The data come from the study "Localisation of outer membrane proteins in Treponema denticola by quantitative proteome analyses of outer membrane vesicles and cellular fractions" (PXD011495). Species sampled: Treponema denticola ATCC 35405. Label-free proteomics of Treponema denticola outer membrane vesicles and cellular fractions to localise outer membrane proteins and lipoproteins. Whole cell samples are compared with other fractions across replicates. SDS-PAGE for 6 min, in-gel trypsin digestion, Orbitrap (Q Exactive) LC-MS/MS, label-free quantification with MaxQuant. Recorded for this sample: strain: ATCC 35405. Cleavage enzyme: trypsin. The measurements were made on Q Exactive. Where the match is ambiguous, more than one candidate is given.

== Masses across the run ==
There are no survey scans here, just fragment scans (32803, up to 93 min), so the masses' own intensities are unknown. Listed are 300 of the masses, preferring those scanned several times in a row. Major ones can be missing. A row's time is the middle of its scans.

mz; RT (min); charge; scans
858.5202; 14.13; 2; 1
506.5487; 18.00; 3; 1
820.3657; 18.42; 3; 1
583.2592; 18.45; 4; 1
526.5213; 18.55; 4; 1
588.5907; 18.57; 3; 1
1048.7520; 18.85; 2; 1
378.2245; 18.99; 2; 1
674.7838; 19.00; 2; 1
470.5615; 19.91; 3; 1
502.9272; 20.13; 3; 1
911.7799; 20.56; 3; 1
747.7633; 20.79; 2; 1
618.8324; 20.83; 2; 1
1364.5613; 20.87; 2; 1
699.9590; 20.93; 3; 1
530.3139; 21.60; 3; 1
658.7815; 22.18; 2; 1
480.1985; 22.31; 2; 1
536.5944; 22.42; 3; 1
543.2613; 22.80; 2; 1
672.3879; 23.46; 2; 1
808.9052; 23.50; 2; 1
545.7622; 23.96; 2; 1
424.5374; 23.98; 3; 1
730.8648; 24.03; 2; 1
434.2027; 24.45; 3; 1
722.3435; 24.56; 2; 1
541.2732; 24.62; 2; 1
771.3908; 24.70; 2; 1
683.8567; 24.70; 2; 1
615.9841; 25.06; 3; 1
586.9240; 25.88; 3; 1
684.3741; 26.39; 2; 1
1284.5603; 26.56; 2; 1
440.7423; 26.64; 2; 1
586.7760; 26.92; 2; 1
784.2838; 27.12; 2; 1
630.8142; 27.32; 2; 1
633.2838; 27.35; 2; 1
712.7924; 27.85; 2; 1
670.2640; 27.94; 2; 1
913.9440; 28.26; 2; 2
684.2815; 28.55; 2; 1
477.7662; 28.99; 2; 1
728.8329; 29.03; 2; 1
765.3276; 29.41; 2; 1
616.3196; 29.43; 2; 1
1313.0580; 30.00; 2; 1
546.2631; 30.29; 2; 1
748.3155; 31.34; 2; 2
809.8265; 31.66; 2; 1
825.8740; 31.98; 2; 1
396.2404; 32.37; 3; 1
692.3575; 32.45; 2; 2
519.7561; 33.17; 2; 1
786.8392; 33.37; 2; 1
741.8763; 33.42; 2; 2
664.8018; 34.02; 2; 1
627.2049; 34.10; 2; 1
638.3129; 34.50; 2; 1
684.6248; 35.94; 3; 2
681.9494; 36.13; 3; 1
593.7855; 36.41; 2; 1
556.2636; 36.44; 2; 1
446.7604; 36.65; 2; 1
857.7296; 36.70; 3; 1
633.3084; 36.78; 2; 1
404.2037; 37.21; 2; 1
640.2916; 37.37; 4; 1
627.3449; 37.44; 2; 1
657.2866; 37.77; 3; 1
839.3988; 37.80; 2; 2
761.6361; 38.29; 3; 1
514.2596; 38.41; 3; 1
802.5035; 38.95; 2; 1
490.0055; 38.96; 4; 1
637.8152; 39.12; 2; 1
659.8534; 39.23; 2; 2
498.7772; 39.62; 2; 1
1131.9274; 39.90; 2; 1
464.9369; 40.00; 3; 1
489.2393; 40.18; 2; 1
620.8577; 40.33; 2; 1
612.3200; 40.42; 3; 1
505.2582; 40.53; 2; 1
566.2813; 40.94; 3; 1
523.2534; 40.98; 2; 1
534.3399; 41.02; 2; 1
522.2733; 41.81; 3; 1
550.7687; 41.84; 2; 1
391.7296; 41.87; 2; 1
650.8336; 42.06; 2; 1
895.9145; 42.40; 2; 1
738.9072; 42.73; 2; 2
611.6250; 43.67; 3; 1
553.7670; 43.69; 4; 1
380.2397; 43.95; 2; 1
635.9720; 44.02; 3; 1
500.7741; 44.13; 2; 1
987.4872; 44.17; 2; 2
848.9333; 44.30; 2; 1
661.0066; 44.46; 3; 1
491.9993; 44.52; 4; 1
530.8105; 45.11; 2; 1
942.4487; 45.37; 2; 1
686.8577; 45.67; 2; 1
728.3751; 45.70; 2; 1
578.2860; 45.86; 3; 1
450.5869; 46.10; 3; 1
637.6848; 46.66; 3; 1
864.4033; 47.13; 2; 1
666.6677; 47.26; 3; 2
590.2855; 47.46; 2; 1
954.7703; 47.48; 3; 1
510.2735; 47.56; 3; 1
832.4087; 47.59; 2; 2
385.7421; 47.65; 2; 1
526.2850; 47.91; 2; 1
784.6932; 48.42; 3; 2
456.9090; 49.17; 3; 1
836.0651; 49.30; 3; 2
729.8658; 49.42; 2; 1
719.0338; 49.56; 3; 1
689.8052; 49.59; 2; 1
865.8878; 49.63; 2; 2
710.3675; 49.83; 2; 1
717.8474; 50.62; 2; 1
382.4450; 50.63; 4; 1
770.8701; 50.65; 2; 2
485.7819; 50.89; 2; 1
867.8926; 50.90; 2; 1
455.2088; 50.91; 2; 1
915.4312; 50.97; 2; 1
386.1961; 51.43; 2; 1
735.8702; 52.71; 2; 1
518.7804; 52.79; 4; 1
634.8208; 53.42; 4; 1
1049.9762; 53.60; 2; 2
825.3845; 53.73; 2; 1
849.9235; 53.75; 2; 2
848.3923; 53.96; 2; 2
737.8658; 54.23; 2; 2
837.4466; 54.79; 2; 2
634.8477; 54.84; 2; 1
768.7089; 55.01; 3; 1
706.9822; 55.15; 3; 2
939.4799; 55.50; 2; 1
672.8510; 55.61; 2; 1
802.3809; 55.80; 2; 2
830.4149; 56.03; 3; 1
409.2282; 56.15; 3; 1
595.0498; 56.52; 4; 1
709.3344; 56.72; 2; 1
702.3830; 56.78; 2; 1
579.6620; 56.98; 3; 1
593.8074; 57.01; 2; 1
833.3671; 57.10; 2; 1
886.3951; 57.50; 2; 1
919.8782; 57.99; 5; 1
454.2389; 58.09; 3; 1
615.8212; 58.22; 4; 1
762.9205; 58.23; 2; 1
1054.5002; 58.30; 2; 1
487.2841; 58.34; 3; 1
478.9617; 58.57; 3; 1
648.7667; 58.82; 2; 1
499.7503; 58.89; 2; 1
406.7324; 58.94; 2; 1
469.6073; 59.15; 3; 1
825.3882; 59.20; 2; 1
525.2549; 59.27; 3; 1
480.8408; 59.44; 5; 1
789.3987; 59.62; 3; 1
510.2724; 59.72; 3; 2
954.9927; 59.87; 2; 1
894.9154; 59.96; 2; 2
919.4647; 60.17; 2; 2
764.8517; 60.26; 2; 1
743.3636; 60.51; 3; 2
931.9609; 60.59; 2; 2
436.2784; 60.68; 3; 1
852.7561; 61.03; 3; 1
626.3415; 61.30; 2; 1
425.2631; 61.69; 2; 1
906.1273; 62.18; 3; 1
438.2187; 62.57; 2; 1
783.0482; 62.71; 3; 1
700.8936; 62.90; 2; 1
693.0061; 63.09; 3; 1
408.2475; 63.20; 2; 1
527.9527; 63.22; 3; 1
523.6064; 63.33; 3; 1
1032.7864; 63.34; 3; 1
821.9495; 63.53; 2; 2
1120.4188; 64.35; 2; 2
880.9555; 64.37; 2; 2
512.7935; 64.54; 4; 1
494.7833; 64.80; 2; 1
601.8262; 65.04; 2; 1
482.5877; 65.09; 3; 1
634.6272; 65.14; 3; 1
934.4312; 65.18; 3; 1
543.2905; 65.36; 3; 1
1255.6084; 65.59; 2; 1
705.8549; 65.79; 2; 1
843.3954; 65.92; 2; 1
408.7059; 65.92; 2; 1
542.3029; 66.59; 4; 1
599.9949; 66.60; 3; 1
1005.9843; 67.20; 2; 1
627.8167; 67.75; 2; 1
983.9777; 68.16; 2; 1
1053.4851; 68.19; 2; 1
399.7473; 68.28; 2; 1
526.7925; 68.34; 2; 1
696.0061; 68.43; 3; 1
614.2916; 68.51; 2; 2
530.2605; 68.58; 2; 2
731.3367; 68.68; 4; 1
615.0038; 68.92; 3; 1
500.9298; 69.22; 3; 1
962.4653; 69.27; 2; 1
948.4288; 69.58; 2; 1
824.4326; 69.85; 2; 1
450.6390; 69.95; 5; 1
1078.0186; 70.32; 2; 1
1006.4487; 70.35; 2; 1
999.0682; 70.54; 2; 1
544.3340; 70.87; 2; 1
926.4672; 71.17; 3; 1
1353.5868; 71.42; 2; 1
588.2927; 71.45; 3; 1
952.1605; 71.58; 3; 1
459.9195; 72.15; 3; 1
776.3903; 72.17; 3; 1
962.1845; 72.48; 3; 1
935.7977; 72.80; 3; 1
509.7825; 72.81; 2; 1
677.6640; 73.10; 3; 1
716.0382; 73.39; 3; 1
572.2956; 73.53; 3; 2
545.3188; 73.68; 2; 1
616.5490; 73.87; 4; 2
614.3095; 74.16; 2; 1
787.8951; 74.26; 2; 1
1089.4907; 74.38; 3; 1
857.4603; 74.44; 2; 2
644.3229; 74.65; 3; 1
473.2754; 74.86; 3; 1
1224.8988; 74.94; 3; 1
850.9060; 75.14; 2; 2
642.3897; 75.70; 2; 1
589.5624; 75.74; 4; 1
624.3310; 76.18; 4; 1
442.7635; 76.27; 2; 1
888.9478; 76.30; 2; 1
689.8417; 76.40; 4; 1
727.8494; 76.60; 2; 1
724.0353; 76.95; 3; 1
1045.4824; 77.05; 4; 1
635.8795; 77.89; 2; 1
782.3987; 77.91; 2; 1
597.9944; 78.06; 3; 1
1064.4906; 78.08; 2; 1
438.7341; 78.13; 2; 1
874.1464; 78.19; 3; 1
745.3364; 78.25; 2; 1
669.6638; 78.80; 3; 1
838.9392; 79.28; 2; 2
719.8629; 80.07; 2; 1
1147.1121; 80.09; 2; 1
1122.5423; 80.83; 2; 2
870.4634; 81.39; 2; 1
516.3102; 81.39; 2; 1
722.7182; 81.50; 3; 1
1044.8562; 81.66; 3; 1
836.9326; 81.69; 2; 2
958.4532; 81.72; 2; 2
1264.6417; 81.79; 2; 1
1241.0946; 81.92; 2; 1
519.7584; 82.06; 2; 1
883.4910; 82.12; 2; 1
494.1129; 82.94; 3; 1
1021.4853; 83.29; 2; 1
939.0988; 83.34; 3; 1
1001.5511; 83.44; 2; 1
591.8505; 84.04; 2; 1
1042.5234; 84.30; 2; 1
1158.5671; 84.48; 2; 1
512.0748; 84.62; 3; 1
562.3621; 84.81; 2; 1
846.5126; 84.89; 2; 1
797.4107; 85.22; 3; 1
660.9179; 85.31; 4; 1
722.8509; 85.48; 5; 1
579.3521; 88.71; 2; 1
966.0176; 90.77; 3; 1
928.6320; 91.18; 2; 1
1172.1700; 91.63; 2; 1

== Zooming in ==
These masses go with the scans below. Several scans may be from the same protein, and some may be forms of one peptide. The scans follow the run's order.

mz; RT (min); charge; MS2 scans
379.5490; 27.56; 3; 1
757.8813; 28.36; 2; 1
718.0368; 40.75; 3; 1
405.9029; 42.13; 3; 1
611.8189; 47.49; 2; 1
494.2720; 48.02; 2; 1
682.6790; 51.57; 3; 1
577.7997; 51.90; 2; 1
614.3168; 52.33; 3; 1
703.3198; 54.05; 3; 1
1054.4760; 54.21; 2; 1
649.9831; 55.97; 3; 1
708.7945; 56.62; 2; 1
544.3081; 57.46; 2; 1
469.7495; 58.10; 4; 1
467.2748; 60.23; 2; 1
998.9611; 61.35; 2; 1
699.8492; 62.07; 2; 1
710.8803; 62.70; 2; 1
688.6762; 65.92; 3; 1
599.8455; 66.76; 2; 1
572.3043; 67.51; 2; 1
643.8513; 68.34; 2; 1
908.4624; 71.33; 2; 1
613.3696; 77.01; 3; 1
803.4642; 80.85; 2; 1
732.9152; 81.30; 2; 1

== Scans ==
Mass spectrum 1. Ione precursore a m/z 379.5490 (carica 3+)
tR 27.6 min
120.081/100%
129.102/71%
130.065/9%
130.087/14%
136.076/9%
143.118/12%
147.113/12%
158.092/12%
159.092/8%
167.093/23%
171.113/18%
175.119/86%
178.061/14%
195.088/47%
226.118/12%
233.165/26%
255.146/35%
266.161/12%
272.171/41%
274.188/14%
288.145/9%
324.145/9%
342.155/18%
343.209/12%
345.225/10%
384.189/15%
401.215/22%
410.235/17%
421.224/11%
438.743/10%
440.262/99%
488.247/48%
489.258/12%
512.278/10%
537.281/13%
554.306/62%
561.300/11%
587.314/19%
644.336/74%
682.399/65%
Fragment matches: imm. F = 120.08, y1-NH3 = 158.09, int. GH-CO = 167.09, y1 = 175.12, int. GH = 195.09, a2 = 233.17, y2-NH3 = 255.15, int. HK = 266.16, y2 = 272.17, int. FGH = 342.16, y3 = 343.21, y7²⁺ = 410.24, y8²⁺ = 438.74, y4 = 440.26, y9²⁺ = 512.28, y5-NH3 = 537.28, y5 = 554.31, y6 = 682.40
Candidates:
  LFGHKNPAPR, 99%
From: Putative ABC transporter ATP-binding protein TDE_2132 (TDE_2132, Q73KT5)

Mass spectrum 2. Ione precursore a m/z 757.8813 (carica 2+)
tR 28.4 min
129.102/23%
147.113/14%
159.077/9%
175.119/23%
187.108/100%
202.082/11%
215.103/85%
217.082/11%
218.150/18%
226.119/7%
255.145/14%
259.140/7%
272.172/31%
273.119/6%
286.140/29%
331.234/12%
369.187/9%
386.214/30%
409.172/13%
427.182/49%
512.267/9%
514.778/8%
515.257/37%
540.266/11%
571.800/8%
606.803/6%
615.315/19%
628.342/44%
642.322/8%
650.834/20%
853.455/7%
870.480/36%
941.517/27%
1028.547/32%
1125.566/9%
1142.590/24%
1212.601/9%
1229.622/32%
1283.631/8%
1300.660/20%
Fragment matches: int. AS = 159.08, y1 = 175.12, a2 = 187.11, int. SN = 202.08, b2 = 215.10, y2-NH3 = 255.15, y2 = 272.17, int. ASN = 273.12, b3 = 286.14, y3-NH3 = 369.19, y3 = 386.21, y9²⁺ = 514.78, y4 = 515.26, y10²⁺ = 571.80, y11-NH3²⁺ = 606.80, y11²⁺ = 615.32, y5 = 628.34, y12-NH3²⁺ = 642.32, y12²⁺ = 650.83, y7-NH3 = 853.46, y7 = 870.48, y8 = 941.52, y9 = 1028.55, y10-NH3 = 1125.57, y10 = 1142.59, y11-NH3 = 1212.60, y11 = 1229.62, y12-NH3 = 1283.63, y12 = 1300.66
Candidates:
  DVASNSANKIENPR, 99%
From: Oligopeptide/dipeptide ABC transporter, permease protein (TDE_1074, Q73NS8)

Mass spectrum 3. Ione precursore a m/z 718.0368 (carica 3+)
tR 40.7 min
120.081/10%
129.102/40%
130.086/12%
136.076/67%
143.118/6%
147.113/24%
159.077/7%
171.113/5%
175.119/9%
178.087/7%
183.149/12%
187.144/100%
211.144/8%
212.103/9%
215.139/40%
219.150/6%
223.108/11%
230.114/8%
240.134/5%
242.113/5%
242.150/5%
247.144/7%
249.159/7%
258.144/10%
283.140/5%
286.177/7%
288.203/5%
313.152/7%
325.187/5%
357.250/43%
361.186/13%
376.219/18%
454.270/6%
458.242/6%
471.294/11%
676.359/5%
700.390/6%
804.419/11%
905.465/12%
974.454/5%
Fragment matches: y1-H2O = 129.10, y1-NH3 = 130.09, y1 = 147.11, int. AS = 159.08, a2 = 187.14, int. TQ-H2O = 212.10, b2 = 215.14, int. TQ = 230.11, y2-NH3 = 258.14, b3 = 286.18, y3 = 376.22, y6 = 676.36, y8 = 804.42, y9 = 905.47
Candidates:
  TLASATADGKDTITGANSVTQK selected as M+2, 85%
  TLASATADGKETLSGANSVTQK selected as M+2, 5%
From: Methyl-accepting chemotaxis protein (TDE_0181, Q73RB0)

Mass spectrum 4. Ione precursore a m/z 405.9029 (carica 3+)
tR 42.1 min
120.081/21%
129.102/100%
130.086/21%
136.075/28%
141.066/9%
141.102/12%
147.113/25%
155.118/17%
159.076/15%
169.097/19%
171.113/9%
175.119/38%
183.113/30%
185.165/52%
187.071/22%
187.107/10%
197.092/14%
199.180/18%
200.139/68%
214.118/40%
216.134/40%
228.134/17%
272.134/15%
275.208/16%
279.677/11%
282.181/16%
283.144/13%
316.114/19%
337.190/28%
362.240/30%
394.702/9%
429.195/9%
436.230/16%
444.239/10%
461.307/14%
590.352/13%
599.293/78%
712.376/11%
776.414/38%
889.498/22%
Fragment matches: y1-H2O = 129.10, y1-NH3 = 130.09, y1 = 147.11, b2-NH3 = 197.09, b2 = 214.12, y2 = 275.21, int. GEE = 316.11, y3 = 362.24, int. LGEE = 429.20, y4 = 461.31, y5 = 590.35, y7 = 776.41, y8 = 889.50
Candidates:
  VNILGEEVSKK, 99%
From: Putative ABC transporter ATP-binding protein TDE_2132 (TDE_2132, Q73KT5)

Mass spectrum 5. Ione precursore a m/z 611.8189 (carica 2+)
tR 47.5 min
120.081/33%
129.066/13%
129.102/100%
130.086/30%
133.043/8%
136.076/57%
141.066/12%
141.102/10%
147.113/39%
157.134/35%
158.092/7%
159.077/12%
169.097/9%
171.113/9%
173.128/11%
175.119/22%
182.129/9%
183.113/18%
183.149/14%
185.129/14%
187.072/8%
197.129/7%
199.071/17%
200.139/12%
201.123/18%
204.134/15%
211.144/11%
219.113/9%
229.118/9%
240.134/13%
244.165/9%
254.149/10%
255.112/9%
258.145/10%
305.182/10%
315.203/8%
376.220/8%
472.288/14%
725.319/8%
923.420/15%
Fragment matches: imm. F = 120.08, y1-H2O = 129.10, y1-NH3 = 130.09, y1 = 147.11, a2 = 157.13, b2 = 185.13, y2 = 204.13
Candidates:
  AILDDFSKEGK, 90%
From: Putative ABC transporter ATP-binding protein TDE_2132 (TDE_2132, Q73KT5)

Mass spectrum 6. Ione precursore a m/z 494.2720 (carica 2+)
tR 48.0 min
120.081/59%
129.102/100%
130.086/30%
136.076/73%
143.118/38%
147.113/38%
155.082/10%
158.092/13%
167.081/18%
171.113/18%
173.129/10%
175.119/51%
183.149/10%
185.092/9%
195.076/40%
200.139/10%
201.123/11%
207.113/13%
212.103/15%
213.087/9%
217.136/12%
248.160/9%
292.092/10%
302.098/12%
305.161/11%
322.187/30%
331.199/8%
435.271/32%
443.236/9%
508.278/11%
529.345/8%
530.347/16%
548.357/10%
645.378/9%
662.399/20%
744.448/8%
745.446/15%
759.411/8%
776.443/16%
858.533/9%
Fragment matches: imm. F = 120.08, y1-NH3 = 158.09, y1 = 175.12, b2-NH3 = 195.08, b2 = 212.10, y2-NH3 = 305.16, y2 = 322.19, y3 = 435.27, y4-H2O = 530.35, y4 = 548.36, y5-NH3 = 645.38, y5 = 662.40, y6-NH3 = 759.41, y6 = 776.44
Candidates:
  NPNNIIFR, 99%
From: Oligopeptide/dipeptide ABC transporter, permease protein (TDE_1074, Q73NS8)

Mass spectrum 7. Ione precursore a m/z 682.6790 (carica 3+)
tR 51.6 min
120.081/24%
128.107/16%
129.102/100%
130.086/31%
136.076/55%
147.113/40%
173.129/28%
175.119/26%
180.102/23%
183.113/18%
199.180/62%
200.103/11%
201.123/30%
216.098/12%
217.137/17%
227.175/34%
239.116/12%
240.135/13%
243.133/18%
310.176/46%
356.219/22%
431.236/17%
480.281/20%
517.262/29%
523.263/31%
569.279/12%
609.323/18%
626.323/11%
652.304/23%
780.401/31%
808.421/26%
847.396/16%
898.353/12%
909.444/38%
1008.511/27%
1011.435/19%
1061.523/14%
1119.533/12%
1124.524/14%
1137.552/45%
Fragment matches: y1-H2O = 129.10, y1-NH3 = 130.09, imm. Y = 136.08, y1 = 147.11, a2 = 173.13, b2-H2O = 183.11, b2 = 201.12, y2 = 310.18, int. ELI = 356.22, y4 = 480.28, y5 = 609.32, y7 = 808.42, b9 = 1011.44, b10 = 1124.52
Candidates:
  ISQEGTHEELIAQEGLYK selected as M+1, 90%
From: ABC transporter, ATP-binding/permease protein (TDE_2782, Q73IZ5)

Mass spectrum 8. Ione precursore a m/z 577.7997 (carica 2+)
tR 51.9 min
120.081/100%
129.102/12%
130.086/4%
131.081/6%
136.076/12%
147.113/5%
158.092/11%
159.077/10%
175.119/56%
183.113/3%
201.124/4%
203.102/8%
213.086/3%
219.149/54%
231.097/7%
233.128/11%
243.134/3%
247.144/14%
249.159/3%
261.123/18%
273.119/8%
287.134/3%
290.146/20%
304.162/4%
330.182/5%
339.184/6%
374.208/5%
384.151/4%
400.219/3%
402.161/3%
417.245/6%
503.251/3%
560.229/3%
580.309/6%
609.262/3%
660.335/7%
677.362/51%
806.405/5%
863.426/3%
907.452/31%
Fragment matches: imm. F = 120.08, imm. Y = 136.08, y1-NH3 = 158.09, y1 = 175.12, int. VT-H2O = 183.11, int. VT = 201.12, int. TE-CO = 203.10, int. TE-H2O = 213.09, a2 = 219.15, int. TE = 231.10, int. PY-CO = 233.13, int. IE = 243.13, b2 = 247.14, int. PY = 261.12, y2-NH3 = 287.13, y2 = 304.16, b3-H2O = 330.18, y5²⁺ = 339.18, int. PYI = 374.21, y3-NH3 = 400.22, y3 = 417.25, int. EPYI = 503.25, y4 = 580.31, y5-NH3 = 660.34, y5 = 677.36, y6 = 806.41, y7 = 907.45
Candidates:
  FVTEPYIER selected as M+1, 99%
From: Methyl-accepting chemotaxis protein (TDE_0181, Q73RB0)

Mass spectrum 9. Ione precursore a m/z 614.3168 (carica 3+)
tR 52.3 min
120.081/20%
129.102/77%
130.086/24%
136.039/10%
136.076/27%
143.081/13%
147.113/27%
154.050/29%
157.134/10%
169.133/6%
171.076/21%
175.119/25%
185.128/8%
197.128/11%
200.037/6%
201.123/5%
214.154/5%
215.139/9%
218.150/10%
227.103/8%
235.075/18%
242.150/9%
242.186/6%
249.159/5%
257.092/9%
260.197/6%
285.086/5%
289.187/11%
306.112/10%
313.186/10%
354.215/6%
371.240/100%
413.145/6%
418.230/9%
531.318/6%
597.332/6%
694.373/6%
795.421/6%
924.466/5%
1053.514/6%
Fragment matches: y1-H2O = 129.10, y1-NH3 = 130.09, imm. Y = 136.08, y1 = 147.11, b2-CH4SO = 171.08, y2-NH3 = 201.12, y2 = 218.15, b2 = 235.08, y3 = 289.19, b3 = 306.11, int. ALQ = 313.19, y4 = 418.23, y5 = 531.32, y6 = 694.37, y7 = 795.42, y8 = 924.47, y9 = 1053.51
Candidates:
  SM[+15.9949]ALQIKEETYIEAAK, 99%
From: Oligopeptide/dipeptide ABC transporter, permease protein (TDE_1074, Q73NS8)

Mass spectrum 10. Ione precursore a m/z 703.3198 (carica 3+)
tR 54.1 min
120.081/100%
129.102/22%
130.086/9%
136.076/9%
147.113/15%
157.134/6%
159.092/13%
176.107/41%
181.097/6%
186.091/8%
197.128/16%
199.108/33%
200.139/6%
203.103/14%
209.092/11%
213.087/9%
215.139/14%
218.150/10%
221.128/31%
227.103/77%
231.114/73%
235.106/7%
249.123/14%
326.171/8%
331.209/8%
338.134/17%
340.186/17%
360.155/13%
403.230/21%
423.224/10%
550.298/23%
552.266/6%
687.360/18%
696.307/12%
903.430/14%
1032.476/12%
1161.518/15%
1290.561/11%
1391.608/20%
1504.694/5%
Fragment matches: imm. F = 120.08, y1-H2O = 129.10, y1-NH3 = 130.09, y1 = 147.11, int. IT-H2O = 197.13, int. EP-CO = 199.11, y2-H2O = 200.14, int. EP-H2O = 209.09, int. IT = 215.14, y2 = 218.15, a2 = 221.13, int. EP = 227.10, b2-H2O = 231.11, b2 = 249.12, int. PEI = 340.19, b3-H2O = 360.16, y4 = 403.23, y5 = 550.30, y6 = 687.36, y12²⁺ = 696.31, y8 = 903.43, y9 = 1032.48, y10 = 1161.52, y11 = 1290.56, y12 = 1391.61, y13 = 1504.69
Candidates:
  FTEPEITEEESEHFGQAK, 99%
From: Oligopeptide/dipeptide ABC transporter, permease protein (TDE_1074, Q73NS8)

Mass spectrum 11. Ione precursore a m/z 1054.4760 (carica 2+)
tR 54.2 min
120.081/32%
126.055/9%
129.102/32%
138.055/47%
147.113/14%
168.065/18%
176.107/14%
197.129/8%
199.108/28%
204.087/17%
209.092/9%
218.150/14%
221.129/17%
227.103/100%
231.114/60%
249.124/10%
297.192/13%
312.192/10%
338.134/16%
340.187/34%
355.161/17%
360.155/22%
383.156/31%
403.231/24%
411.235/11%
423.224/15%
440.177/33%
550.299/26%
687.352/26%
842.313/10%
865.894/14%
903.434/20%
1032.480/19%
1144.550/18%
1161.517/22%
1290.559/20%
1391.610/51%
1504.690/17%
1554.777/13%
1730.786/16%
Same neutral mass as scan 10, at another charge and at about the same time. The peaks in common include scan 10's y5, y6, y8, y9, y10, y11, y12 and y13.
Fragment matches: imm. F = 120.08, y1-H2O = 129.10, y1 = 147.11, int. EP-CO = 199.11, int. EP-H2O = 209.09, y2 = 218.15, a2 = 221.13, int. EP = 227.10, b2-H2O = 231.11, b2 = 249.12, int. PEI = 340.19, b3-H2O = 360.16, y4 = 403.23, y5 = 550.30, y6 = 687.35, y15²⁺ = 865.89, y8 = 903.43, y9 = 1032.48, y10 = 1161.52, y11 = 1290.56, y12 = 1391.61, y13 = 1504.69, y15 = 1730.79
Candidates:
  FTEPEITEEESEHFGQAK, 99%
From: Oligopeptide/dipeptide ABC transporter, permease protein (TDE_1074, Q73NS8)

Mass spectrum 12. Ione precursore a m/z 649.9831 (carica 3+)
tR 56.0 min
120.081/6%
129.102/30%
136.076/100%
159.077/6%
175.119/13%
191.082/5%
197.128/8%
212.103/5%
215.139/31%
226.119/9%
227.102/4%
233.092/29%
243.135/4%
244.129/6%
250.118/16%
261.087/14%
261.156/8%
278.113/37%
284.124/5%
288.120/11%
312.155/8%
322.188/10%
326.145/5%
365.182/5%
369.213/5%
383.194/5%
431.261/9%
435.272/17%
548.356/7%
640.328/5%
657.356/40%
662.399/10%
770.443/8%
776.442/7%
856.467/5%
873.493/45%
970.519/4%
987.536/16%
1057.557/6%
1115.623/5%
Against scan 6, the neutral mass is about 960.40 Da heavier. Recurring here: scan 6's y1, y2, y3, y4, y5 and y6.
Fragment matches: imm. F = 120.08, imm. Y = 136.08, y1 = 175.12, int. NP = 212.10, int. DK = 244.13, a2 = 250.12, b2-NH3 = 261.09, b2 = 278.11, y2 = 322.19, int. NPN = 326.15, y3 = 435.27, y4 = 548.36, y5 = 662.40, y6 = 776.44, y7-NH3 = 856.47, y7 = 873.49, y8-NH3 = 970.52, y8 = 987.54, y9 = 1115.62
Candidates:
  YNYNYDKNPNNIIFR, 99%
From: Oligopeptide/dipeptide ABC transporter, permease protein (TDE_1074, Q73NS8)

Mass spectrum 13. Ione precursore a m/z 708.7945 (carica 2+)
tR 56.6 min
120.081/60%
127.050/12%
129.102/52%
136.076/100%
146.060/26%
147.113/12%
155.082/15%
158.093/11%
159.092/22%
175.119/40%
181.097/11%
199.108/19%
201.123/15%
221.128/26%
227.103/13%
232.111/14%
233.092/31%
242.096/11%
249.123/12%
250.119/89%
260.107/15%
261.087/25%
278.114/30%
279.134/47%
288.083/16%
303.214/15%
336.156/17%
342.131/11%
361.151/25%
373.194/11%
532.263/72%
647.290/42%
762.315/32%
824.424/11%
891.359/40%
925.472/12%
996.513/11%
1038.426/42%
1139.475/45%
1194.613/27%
Fragment matches: imm. F = 120.08, imm. Y = 136.08, y1-NH3 = 158.09, imm. W = 159.09, y1 = 175.12, int. TF-CO = 221.13, int. TF = 249.12, a2 = 250.12, b2-NH3 = 261.09, b2 = 278.11, b3-H2O = 361.15, y4 = 532.26, y5 = 647.29, y6 = 762.32, y7 = 891.36, y8 = 1038.43, y9 = 1139.48
Candidates:
  NYTFEDDWNGR, 99%
From: Uncharacterized protein (TDE_0517, Q73QC6)

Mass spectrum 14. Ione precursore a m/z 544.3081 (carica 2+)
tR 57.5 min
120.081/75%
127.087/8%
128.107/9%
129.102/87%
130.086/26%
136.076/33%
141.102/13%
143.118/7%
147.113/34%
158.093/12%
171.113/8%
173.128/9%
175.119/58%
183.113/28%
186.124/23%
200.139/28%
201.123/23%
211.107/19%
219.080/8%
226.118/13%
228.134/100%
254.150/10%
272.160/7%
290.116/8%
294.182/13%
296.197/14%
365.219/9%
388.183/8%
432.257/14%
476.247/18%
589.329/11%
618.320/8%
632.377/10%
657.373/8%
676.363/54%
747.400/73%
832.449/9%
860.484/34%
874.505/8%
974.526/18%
Fragment matches: y1-NH3 = 158.09, int. SI-CO = 173.13, y1 = 175.12, int. SI-H2O = 183.11, a2 = 200.14, int. SI = 201.12, b2-NH3 = 211.11, b2 = 228.13, int. IAS-H2O = 254.15, int. IAS = 272.16, y3-NH3 = 388.18, y4 = 476.25, y5 = 589.33, y6 = 676.36, y7 = 747.40, y8 = 860.48, y9 = 974.53
Candidates:
  INIASIATER, 99%
From: ABC transporter, ATP-binding/permease protein (TDE_2782, Q73IZ5)

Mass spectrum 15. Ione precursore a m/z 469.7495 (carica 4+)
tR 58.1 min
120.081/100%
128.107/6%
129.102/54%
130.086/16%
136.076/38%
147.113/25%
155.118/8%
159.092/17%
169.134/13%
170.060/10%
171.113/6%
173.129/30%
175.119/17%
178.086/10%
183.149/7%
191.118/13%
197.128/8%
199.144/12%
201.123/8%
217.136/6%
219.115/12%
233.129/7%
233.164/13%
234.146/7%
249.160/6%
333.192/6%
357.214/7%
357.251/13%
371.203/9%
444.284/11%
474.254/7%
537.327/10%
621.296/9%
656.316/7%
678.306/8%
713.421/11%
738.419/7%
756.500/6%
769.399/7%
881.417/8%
Fragment matches: y1-H2O = 129.10, y1-NH3 = 130.09, imm. Y = 136.08, y1 = 147.11, y2 = 234.15, a2 = 249.16, y3 = 371.20, y5 = 621.30, b6 = 769.40, y7 = 881.42
Candidates:
  LYNHIQLLPYSYHSK, 90%
From: ABC transporter, ATP-binding/permease protein (TDE_2782, Q73IZ5)

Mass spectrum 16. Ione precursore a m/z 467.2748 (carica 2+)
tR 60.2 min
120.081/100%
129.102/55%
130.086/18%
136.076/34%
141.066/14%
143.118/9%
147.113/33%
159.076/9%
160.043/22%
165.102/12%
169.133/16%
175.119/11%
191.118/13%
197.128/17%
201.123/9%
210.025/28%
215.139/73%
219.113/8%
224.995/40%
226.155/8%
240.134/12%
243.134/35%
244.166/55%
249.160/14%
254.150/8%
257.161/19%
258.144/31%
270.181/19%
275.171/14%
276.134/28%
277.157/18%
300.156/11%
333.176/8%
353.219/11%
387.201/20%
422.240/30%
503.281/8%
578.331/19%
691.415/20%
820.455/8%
Fragment matches: imm. F = 120.08, y1-H2O = 129.10, y1-NH3 = 130.09, y1 = 147.11, a2 = 215.14, b2 = 243.13, y2-H2O = 257.16, y2-NH3 = 258.14, int. LGV = 270.18, y2 = 275.17, int. FQ = 276.13, int. ELG = 300.16, y3 = 422.24, y5 = 578.33, y6 = 691.42, y7 = 820.46
Candidates:
  IELGVFQK, 95%
From: Oligopeptide/dipeptide ABC transporter, permease protein (TDE_1074, Q73NS8)

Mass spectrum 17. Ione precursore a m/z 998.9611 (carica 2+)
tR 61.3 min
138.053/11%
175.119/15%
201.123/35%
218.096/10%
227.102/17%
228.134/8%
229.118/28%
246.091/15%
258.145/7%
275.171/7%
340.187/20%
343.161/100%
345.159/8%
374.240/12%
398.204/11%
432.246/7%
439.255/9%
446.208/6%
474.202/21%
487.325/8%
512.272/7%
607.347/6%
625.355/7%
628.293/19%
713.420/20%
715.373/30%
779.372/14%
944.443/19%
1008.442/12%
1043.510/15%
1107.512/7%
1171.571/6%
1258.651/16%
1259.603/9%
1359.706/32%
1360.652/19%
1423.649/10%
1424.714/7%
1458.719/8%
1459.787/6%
Fragment matches: y1 = 175.12, a2 = 201.12, b2 = 229.12, b3 = 343.16, int. NMV = 345.16, a4 = 446.21, b4 = 474.20, y7-CH4SO = 715.37, y7 = 779.37, y9-CH4SO = 944.44, y9 = 1008.44, y10-CH4SO = 1043.51, y10 = 1107.51, y11-CH4SO = 1171.57, y13 = 1423.65, y14-CH4SO = 1458.72
Candidates:
  DINMVTSQVNDGSAEM[+15.9949]LR selected as M+1, 90%
From: Methyl-accepting chemotaxis protein (TDE_0181, Q73RB0)

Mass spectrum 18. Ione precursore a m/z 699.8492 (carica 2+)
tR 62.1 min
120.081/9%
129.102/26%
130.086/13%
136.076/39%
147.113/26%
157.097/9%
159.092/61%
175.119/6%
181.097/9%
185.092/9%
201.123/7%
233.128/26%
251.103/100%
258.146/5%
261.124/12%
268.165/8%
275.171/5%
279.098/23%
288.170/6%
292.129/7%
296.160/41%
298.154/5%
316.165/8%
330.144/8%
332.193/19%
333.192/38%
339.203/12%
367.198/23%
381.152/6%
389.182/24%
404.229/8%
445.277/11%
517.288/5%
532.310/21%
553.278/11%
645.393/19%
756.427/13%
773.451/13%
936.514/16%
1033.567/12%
Fragment matches: y1-H2O = 129.10, y1-NH3 = 130.09, imm. Y = 136.08, y1 = 147.11, int. SP-CO = 157.10, int. SP = 185.09, int. LS = 201.12, int. PY-CO = 233.13, a2 = 251.10, y2-NH3 = 258.15, int. PY = 261.12, y2 = 275.17, b2 = 279.10, int. YQ = 292.13, y3 = 332.19, int. PYQ = 389.18, y4 = 445.28, y9²⁺ = 517.29, y5 = 532.31, y6 = 645.39, y7-NH3 = 756.43, y7 = 773.45, y8 = 936.51, y9 = 1033.57
Candidates:
  DYSPYQLSLGQK, 99%
From: Putative ABC transporter ATP-binding protein TDE_2132 (TDE_2132, Q73KT5)

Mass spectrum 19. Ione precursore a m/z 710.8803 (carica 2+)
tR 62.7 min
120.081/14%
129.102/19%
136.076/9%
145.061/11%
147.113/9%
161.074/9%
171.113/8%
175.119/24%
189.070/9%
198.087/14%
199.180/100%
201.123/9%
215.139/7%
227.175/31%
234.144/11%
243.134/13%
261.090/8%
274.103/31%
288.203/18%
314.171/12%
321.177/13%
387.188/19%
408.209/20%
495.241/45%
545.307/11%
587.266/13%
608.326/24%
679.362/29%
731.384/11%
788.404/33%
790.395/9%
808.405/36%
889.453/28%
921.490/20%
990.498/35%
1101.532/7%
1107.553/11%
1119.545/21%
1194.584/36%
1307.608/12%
Fragment matches: y1-H2O = 129.10, int. SG = 145.06, y1 = 147.11, a2 = 199.18, int. LS = 201.12, int. EI-CO = 215.14, b2 = 227.18, y2 = 234.14, int. EI = 243.13, int. SGE = 274.10, int. IEA = 314.17, y3 = 321.18, int. LSGE = 387.19, y4 = 408.21, y5 = 495.24, y6 = 608.33, y7 = 679.36, y8-H2O = 790.40, y8 = 808.41, y9 = 921.49, y11 = 1107.55, y12 = 1194.58
Candidates:
  LLSGEIEALSSSSK, 99%
From: Methyl-accepting chemotaxis protein (TDE_0181, Q73RB0)
Probable co-eluting peptide: LGMETTGWQEIR, charge 2, m/z 710.85; its peaks: b2 = 171.11, y1 = 175.12, y2 = 288.20, y4 = 545.31, y5 = 731.38, y6 = 788.40, y7 = 889.45, y8 = 990.50, y9 = 1119.55, y11 = 1307.61

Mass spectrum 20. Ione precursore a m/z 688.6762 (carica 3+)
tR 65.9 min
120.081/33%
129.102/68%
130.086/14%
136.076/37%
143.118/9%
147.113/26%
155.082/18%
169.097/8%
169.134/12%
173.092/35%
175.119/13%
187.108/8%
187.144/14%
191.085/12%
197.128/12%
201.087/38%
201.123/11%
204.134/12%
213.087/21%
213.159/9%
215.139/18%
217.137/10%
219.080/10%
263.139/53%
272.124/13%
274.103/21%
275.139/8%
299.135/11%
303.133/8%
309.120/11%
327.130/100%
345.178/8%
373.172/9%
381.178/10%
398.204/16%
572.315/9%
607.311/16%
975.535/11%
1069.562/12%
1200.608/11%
Fragment matches: y1-H2O = 129.10, y1-NH3 = 130.09, y1 = 147.11, a2 = 173.09, y2-NH3 = 187.11, b2 = 201.09, y2 = 204.13, int. GDV = 272.12, int. TGD = 274.10, int. TGDV = 373.17, y4-H2O = 398.20, y5 = 572.32, y10-CH4SO = 1069.56, y11-CH4SO = 1200.61
Candidates:
  AELTGDVIMSM[+15.9949]DVIRPDGK selected as M+1, 30%
  AELTGDVIM[+15.9949]SMDVIRPDGK selected as M+1, 30%
From: Oligopeptide/dipeptide ABC transporter, permease protein (TDE_1074, Q73NS8), if the peptide is right

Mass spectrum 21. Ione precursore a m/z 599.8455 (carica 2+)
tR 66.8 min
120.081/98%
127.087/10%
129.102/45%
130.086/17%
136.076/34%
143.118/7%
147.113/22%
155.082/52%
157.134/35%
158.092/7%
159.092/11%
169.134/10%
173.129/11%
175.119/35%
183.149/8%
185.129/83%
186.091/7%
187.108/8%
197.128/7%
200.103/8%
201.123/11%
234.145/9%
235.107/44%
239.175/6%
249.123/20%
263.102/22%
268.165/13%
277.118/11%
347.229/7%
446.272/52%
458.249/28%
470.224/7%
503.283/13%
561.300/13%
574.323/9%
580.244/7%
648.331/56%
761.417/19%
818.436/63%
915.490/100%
Fragment matches: int. PG-CO = 127.09, int. PG = 155.08, a2 = 157.13, y1-NH3 = 158.09, int. VP-CO = 169.13, int. IS-CO = 173.13, y1 = 175.12, b2 = 185.13, int. VP = 197.13, int. IS = 201.12, int. AVP = 268.17, y4 = 446.27, y9²⁺ = 458.25, int. PGISD = 470.22, y5 = 561.30, y6 = 648.33, y7 = 761.42, y8 = 818.44, y9 = 915.49
Candidates:
  LAVPGISDSLAR, 99%
From: ABC transporter, ATP-binding/permease protein (TDE_2782, Q73IZ5)

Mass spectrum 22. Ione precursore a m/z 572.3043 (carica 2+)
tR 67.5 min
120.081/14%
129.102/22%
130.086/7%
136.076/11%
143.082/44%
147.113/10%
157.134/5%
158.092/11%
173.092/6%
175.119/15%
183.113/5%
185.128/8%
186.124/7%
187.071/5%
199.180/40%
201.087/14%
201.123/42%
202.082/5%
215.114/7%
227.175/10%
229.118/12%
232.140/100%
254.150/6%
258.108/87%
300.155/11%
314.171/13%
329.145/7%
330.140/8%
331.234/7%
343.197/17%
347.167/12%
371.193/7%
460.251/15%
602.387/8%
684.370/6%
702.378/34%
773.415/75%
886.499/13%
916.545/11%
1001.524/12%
Fragment matches: b2 = 143.08, int. IA-CO = 157.13, y1-NH3 = 158.09, int. AE-CO = 173.09, y1 = 175.12, int. IA = 185.13, int. AD = 187.07, int. II-CO = 199.18, int. AE = 201.09, int. DI-CO = 201.12, y2-NH3 = 215.11, int. II = 227.18, int. DI = 229.12, y2 = 232.14, b3 = 258.11, int. ADI = 300.16, int. IAE = 314.17, y3-NH3 = 330.14, a4 = 343.20, y3 = 347.17, b4 = 371.19, y4 = 460.25, y6 = 702.38, y7 = 773.42, y8 = 886.50, y9 = 1001.52
Candidates:
  AADIAEIIDGR, 99%
From: Methyl-accepting chemotaxis protein (TDE_0181, Q73RB0)

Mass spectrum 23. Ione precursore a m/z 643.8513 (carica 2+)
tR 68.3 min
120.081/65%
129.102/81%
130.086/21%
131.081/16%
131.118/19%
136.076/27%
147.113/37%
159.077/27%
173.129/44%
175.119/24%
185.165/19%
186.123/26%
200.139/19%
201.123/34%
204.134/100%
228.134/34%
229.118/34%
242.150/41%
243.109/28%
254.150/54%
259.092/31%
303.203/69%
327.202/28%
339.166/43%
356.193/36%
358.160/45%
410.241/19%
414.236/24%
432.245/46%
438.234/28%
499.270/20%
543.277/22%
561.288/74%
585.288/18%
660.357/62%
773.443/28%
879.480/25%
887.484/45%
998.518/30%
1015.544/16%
Fragment matches: y1-H2O = 129.10, y1-NH3 = 130.09, a2 = 131.08, y1 = 147.11, b2 = 159.08, int. SI-CO = 173.13, y2-H2O = 186.12, int. NL-CO = 200.14, int. SI = 201.12, y2 = 204.13, int. NL = 228.13, int. VE = 229.12, int. IQ = 242.15, int. QN = 243.11, b3-H2O = 254.15, int. EE = 259.09, y3 = 303.20, int. NLV = 327.20, int. IQN = 356.19, int. VEE = 358.16, y4-H2O = 414.24, y4 = 432.25, y9-H2O²⁺ = 499.27, y5-H2O = 543.28, y5 = 561.29, y6 = 660.36, y7 = 773.44, y8 = 887.48, y9-NH3 = 998.52, y9 = 1015.54
Candidates:
  ASIQNLVEEVGK, 99%
From: Methyl-accepting chemotaxis protein (TDE_0181, Q73RB0)

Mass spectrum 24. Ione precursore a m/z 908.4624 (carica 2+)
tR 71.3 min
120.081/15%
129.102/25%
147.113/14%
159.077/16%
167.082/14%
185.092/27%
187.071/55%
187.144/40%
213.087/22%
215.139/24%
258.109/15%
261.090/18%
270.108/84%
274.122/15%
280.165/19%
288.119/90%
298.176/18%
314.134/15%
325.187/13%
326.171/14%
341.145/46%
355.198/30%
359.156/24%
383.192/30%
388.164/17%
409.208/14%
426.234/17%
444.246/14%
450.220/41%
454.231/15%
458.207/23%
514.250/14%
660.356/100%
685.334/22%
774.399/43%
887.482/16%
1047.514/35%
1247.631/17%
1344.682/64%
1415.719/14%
Fragment matches: y1-H2O = 129.10, y1 = 147.11, a2 = 159.08, int. PS-H2O = 167.08, int. PS = 185.09, b2 = 187.07, int. TI-CO = 187.14, int. TI = 215.14, b3-H2O = 270.11, int. IC[+57.0215] = 274.12, int. PSI-H2O = 280.17, b3 = 288.12, int. PSI = 298.18, int. INP = 325.19, b4-H2O = 383.19, int. C[+57.0215]IN = 388.16, y8²⁺ = 444.25, y4 = 450.22, b5-H2O = 454.23, int. PSIC[+57.0215] = 458.21, int. PISTD = 514.25, y6 = 660.36, int. PSIC[+57.0215]IN = 685.33, y7 = 774.40, y8 = 887.48, y9 = 1047.51, y11 = 1247.63, y12 = 1344.68, y13 = 1415.72
Candidates:
  GETIAPSIC[+57.0215]INPISTDK, 99%
From: Uncharacterized protein (TDE_0517, Q73QC6)

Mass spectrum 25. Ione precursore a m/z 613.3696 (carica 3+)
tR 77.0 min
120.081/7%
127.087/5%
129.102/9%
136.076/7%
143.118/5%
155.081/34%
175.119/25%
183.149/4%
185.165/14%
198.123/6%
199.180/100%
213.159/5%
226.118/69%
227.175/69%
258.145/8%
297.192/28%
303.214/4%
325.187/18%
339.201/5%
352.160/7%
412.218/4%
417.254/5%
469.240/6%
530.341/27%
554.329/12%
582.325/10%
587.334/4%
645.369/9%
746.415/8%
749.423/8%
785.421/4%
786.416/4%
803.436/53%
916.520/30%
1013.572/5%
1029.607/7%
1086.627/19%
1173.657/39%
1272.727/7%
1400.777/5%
Fragment matches: int. PG-CO = 127.09, int. PG = 155.08, y1 = 175.12, a2 = 199.18, int. PGA = 226.12, b2 = 227.18, int. AVS = 258.15, y2 = 303.21, int. PGAV = 325.19, int. IPGA = 339.20, int. PGAVS = 412.22, y3 = 417.25, int. PGAVSG = 469.24, y4 = 530.34, y11²⁺ = 587.33, y5 = 645.37, y6 = 746.42, y15²⁺ = 749.42, y7-H2O = 785.42, y7-NH3 = 786.42, y7 = 803.44, y8 = 916.52, y9 = 1029.61, y10 = 1086.63, y11 = 1173.66, y12 = 1272.73, y14 = 1400.78
Candidates:
  LIIPGAVSGLLGTDLNKR selected as M+1, 99%
From: Oligopeptide/dipeptide ABC transporter, permease protein (TDE_1074, Q73NS8)

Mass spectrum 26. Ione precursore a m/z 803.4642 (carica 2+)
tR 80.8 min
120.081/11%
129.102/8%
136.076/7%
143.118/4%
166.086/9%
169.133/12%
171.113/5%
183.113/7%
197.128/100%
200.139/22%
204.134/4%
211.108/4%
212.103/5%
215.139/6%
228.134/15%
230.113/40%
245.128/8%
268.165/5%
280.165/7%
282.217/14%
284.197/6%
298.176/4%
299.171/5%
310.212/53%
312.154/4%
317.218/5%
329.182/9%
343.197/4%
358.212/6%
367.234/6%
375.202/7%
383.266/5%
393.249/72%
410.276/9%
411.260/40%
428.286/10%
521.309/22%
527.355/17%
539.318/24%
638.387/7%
Fragment matches: y1-H2O = 129.10, imm. Y = 136.08, a2 = 143.12, b2 = 171.11, y2 = 204.13, b3 = 284.20
Candidates:
  GLLLSEYISDIVVGK, 35%
  LAVVGKNGSGKTTFVK, 10%
  LSISGTYDLKPLLGK selected as M+1, 5%
From: Methyl-accepting chemotaxis protein (TDE_0181, Q73RB0), if the peptide is right

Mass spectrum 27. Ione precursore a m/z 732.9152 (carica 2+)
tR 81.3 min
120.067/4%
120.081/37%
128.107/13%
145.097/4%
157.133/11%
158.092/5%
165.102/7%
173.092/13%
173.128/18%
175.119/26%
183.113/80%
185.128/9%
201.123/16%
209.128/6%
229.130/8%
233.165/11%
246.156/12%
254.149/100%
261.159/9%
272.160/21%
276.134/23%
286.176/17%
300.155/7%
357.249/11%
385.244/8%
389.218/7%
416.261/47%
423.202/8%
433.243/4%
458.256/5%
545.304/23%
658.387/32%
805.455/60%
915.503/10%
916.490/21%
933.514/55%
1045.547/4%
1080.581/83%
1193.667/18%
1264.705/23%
Fragment matches: imm. F = 120.08, int. TA-CO = 145.10, int. AL-CO = 157.13, y1-NH3 = 158.09, int. TA = 173.09, a2 = 173.13, y1 = 175.12, b2-H2O = 183.11, int. AL = 185.13, b2 = 201.12, y2-NH3 = 229.13, int. LF-CO = 233.17, y2 = 246.16, b3-H2O = 254.15, int. LF = 261.16, b3 = 272.16, int. FQ = 276.13, int. TAL = 286.18, int. LEG = 300.16, a4 = 357.25, b4 = 385.24, int. LFQ = 389.22, y4 = 416.26, int. FQF = 423.20, int. TALF = 433.24, y8-H2O²⁺ = 458.26, y5 = 545.30, y6 = 658.39, y7 = 805.46, y8-H2O = 915.50, y8-NH3 = 916.49, y8 = 933.51, y9 = 1080.58, y10 = 1193.67, y11 = 1264.71
Candidates:
  VTALFQFLEGIAR, 99%
From: Methyl-accepting chemotaxis protein (TDE_0181, Q73RB0)

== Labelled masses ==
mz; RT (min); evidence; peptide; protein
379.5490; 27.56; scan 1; LFGHKNPAPR; TDE_2132
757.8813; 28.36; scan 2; DVASNSANKIENPR; Oligopeptide/dipeptide ABC transporter, permease protein (Q73NS8)
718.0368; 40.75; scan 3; TLASATADGKDTITGANSVTQK selected as M+2; Methyl-accepting chemotaxis protein (Q73RB0)
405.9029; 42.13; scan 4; VNILGEEVSKK; TDE_2132
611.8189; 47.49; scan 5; AILDDFSKEGK; TDE_2132
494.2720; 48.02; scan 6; NPNNIIFR; Oligopeptide/dipeptide ABC transporter, permease protein (Q73NS8)
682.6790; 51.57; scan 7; ISQEGTHEELIAQEGLYK selected as M+1; ABC transporter, ATP-binding/permease protein (Q73IZ5)
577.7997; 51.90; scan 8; FVTEPYIER selected as M+1; Methyl-accepting chemotaxis protein (Q73RB0)
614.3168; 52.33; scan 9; SM[+15.9949]ALQIKEETYIEAAK; Oligopeptide/dipeptide ABC transporter, permease protein (Q73NS8)
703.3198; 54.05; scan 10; FTEPEITEEESEHFGQAK; Oligopeptide/dipeptide ABC transporter, permease protein (Q73NS8)
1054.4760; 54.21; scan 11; FTEPEITEEESEHFGQAK; Oligopeptide/dipeptide ABC transporter, permease protein (Q73NS8)
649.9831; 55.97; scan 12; YNYNYDKNPNNIIFR; Oligopeptide/dipeptide ABC transporter, permease protein (Q73NS8)
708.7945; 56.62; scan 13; NYTFEDDWNGR; Uncharacterized protein (Q73QC6)
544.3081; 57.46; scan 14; INIASIATER; ABC transporter, ATP-binding/permease protein (Q73IZ5)
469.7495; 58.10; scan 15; LYNHIQLLPYSYHSK; ABC transporter, ATP-binding/permease protein (Q73IZ5)
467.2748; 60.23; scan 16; IELGVFQK; Oligopeptide/dipeptide ABC transporter, permease protein (Q73NS8)
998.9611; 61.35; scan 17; DINMVTSQVNDGSAEM[+15.9949]LR selected as M+1; Methyl-accepting chemotaxis protein (Q73RB0)
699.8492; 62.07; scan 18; DYSPYQLSLGQK; TDE_2132
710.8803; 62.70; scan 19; LLSGEIEALSSSSK; Methyl-accepting chemotaxis protein (Q73RB0)
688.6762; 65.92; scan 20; AELTGDVIMSM[+15.9949]DVIRPDGK selected as M+1 (only a guess); Oligopeptide/dipeptide ABC transporter, permease protein (Q73NS8), if the peptide is right
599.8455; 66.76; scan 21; LAVPGISDSLAR; ABC transporter, ATP-binding/permease protein (Q73IZ5)
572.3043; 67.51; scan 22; AADIAEIIDGR; Methyl-accepting chemotaxis protein (Q73RB0)
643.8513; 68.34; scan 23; ASIQNLVEEVGK; Methyl-accepting chemotaxis protein (Q73RB0)
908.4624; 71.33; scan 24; GETIAPSIC[+57.0215]INPISTDK; Uncharacterized protein (Q73QC6)
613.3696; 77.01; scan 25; LIIPGAVSGLLGTDLNKR selected as M+1; Oligopeptide/dipeptide ABC transporter, permease protein (Q73NS8)
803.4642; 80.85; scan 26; GLLLSEYISDIVVGK (only a guess); Methyl-accepting chemotaxis protein (Q73RB0), if the peptide is right
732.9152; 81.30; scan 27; VTALFQFLEGIAR; Methyl-accepting chemotaxis protein (Q73RB0)

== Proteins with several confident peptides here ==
- Scans 1, 4, 5 and 18: 4 peptides of Putative ABC transporter ATP-binding protein TDE_2132 (TDE_2132, Q73KT5). These scans cover residues 60-70, 131-142, 177-187 and 243-252 of its 261 residues.
- Scans 2, 6, 9, 10, 11, 12, 16 and 25: 7 peptides of Oligopeptide/dipeptide ABC transporter, permease protein (TDE_1074, Q73NS8). These scans cover residues 83-100, 106-120, 141-148, 218-249 and 343-358 of its 464 residues. Scan 20 may belong here too.
- Scans 3, 8, 17, 19, 22, 23 and 27: 7 peptides of Methyl-accepting chemotaxis protein (TDE_0181, Q73RB0). These scans cover residues 50-73, 137-145, 469-490, 560-573, 616-633 and 682-693 of its 696 residues. Scan 26 may belong here too.
- Scans 7, 14, 15 and 21: 4 peptides of ABC transporter, ATP-binding/permease protein (TDE_2782, Q73IZ5). These scans cover residues 96-105, 114-128, 450-461 and 566-583 of its 596 residues.
- Scans 13 and 24: 2 peptides of Uncharacterized protein (TDE_0517, Q73QC6). These scans cover residues 7-17 and 45-61 of its 152 residues.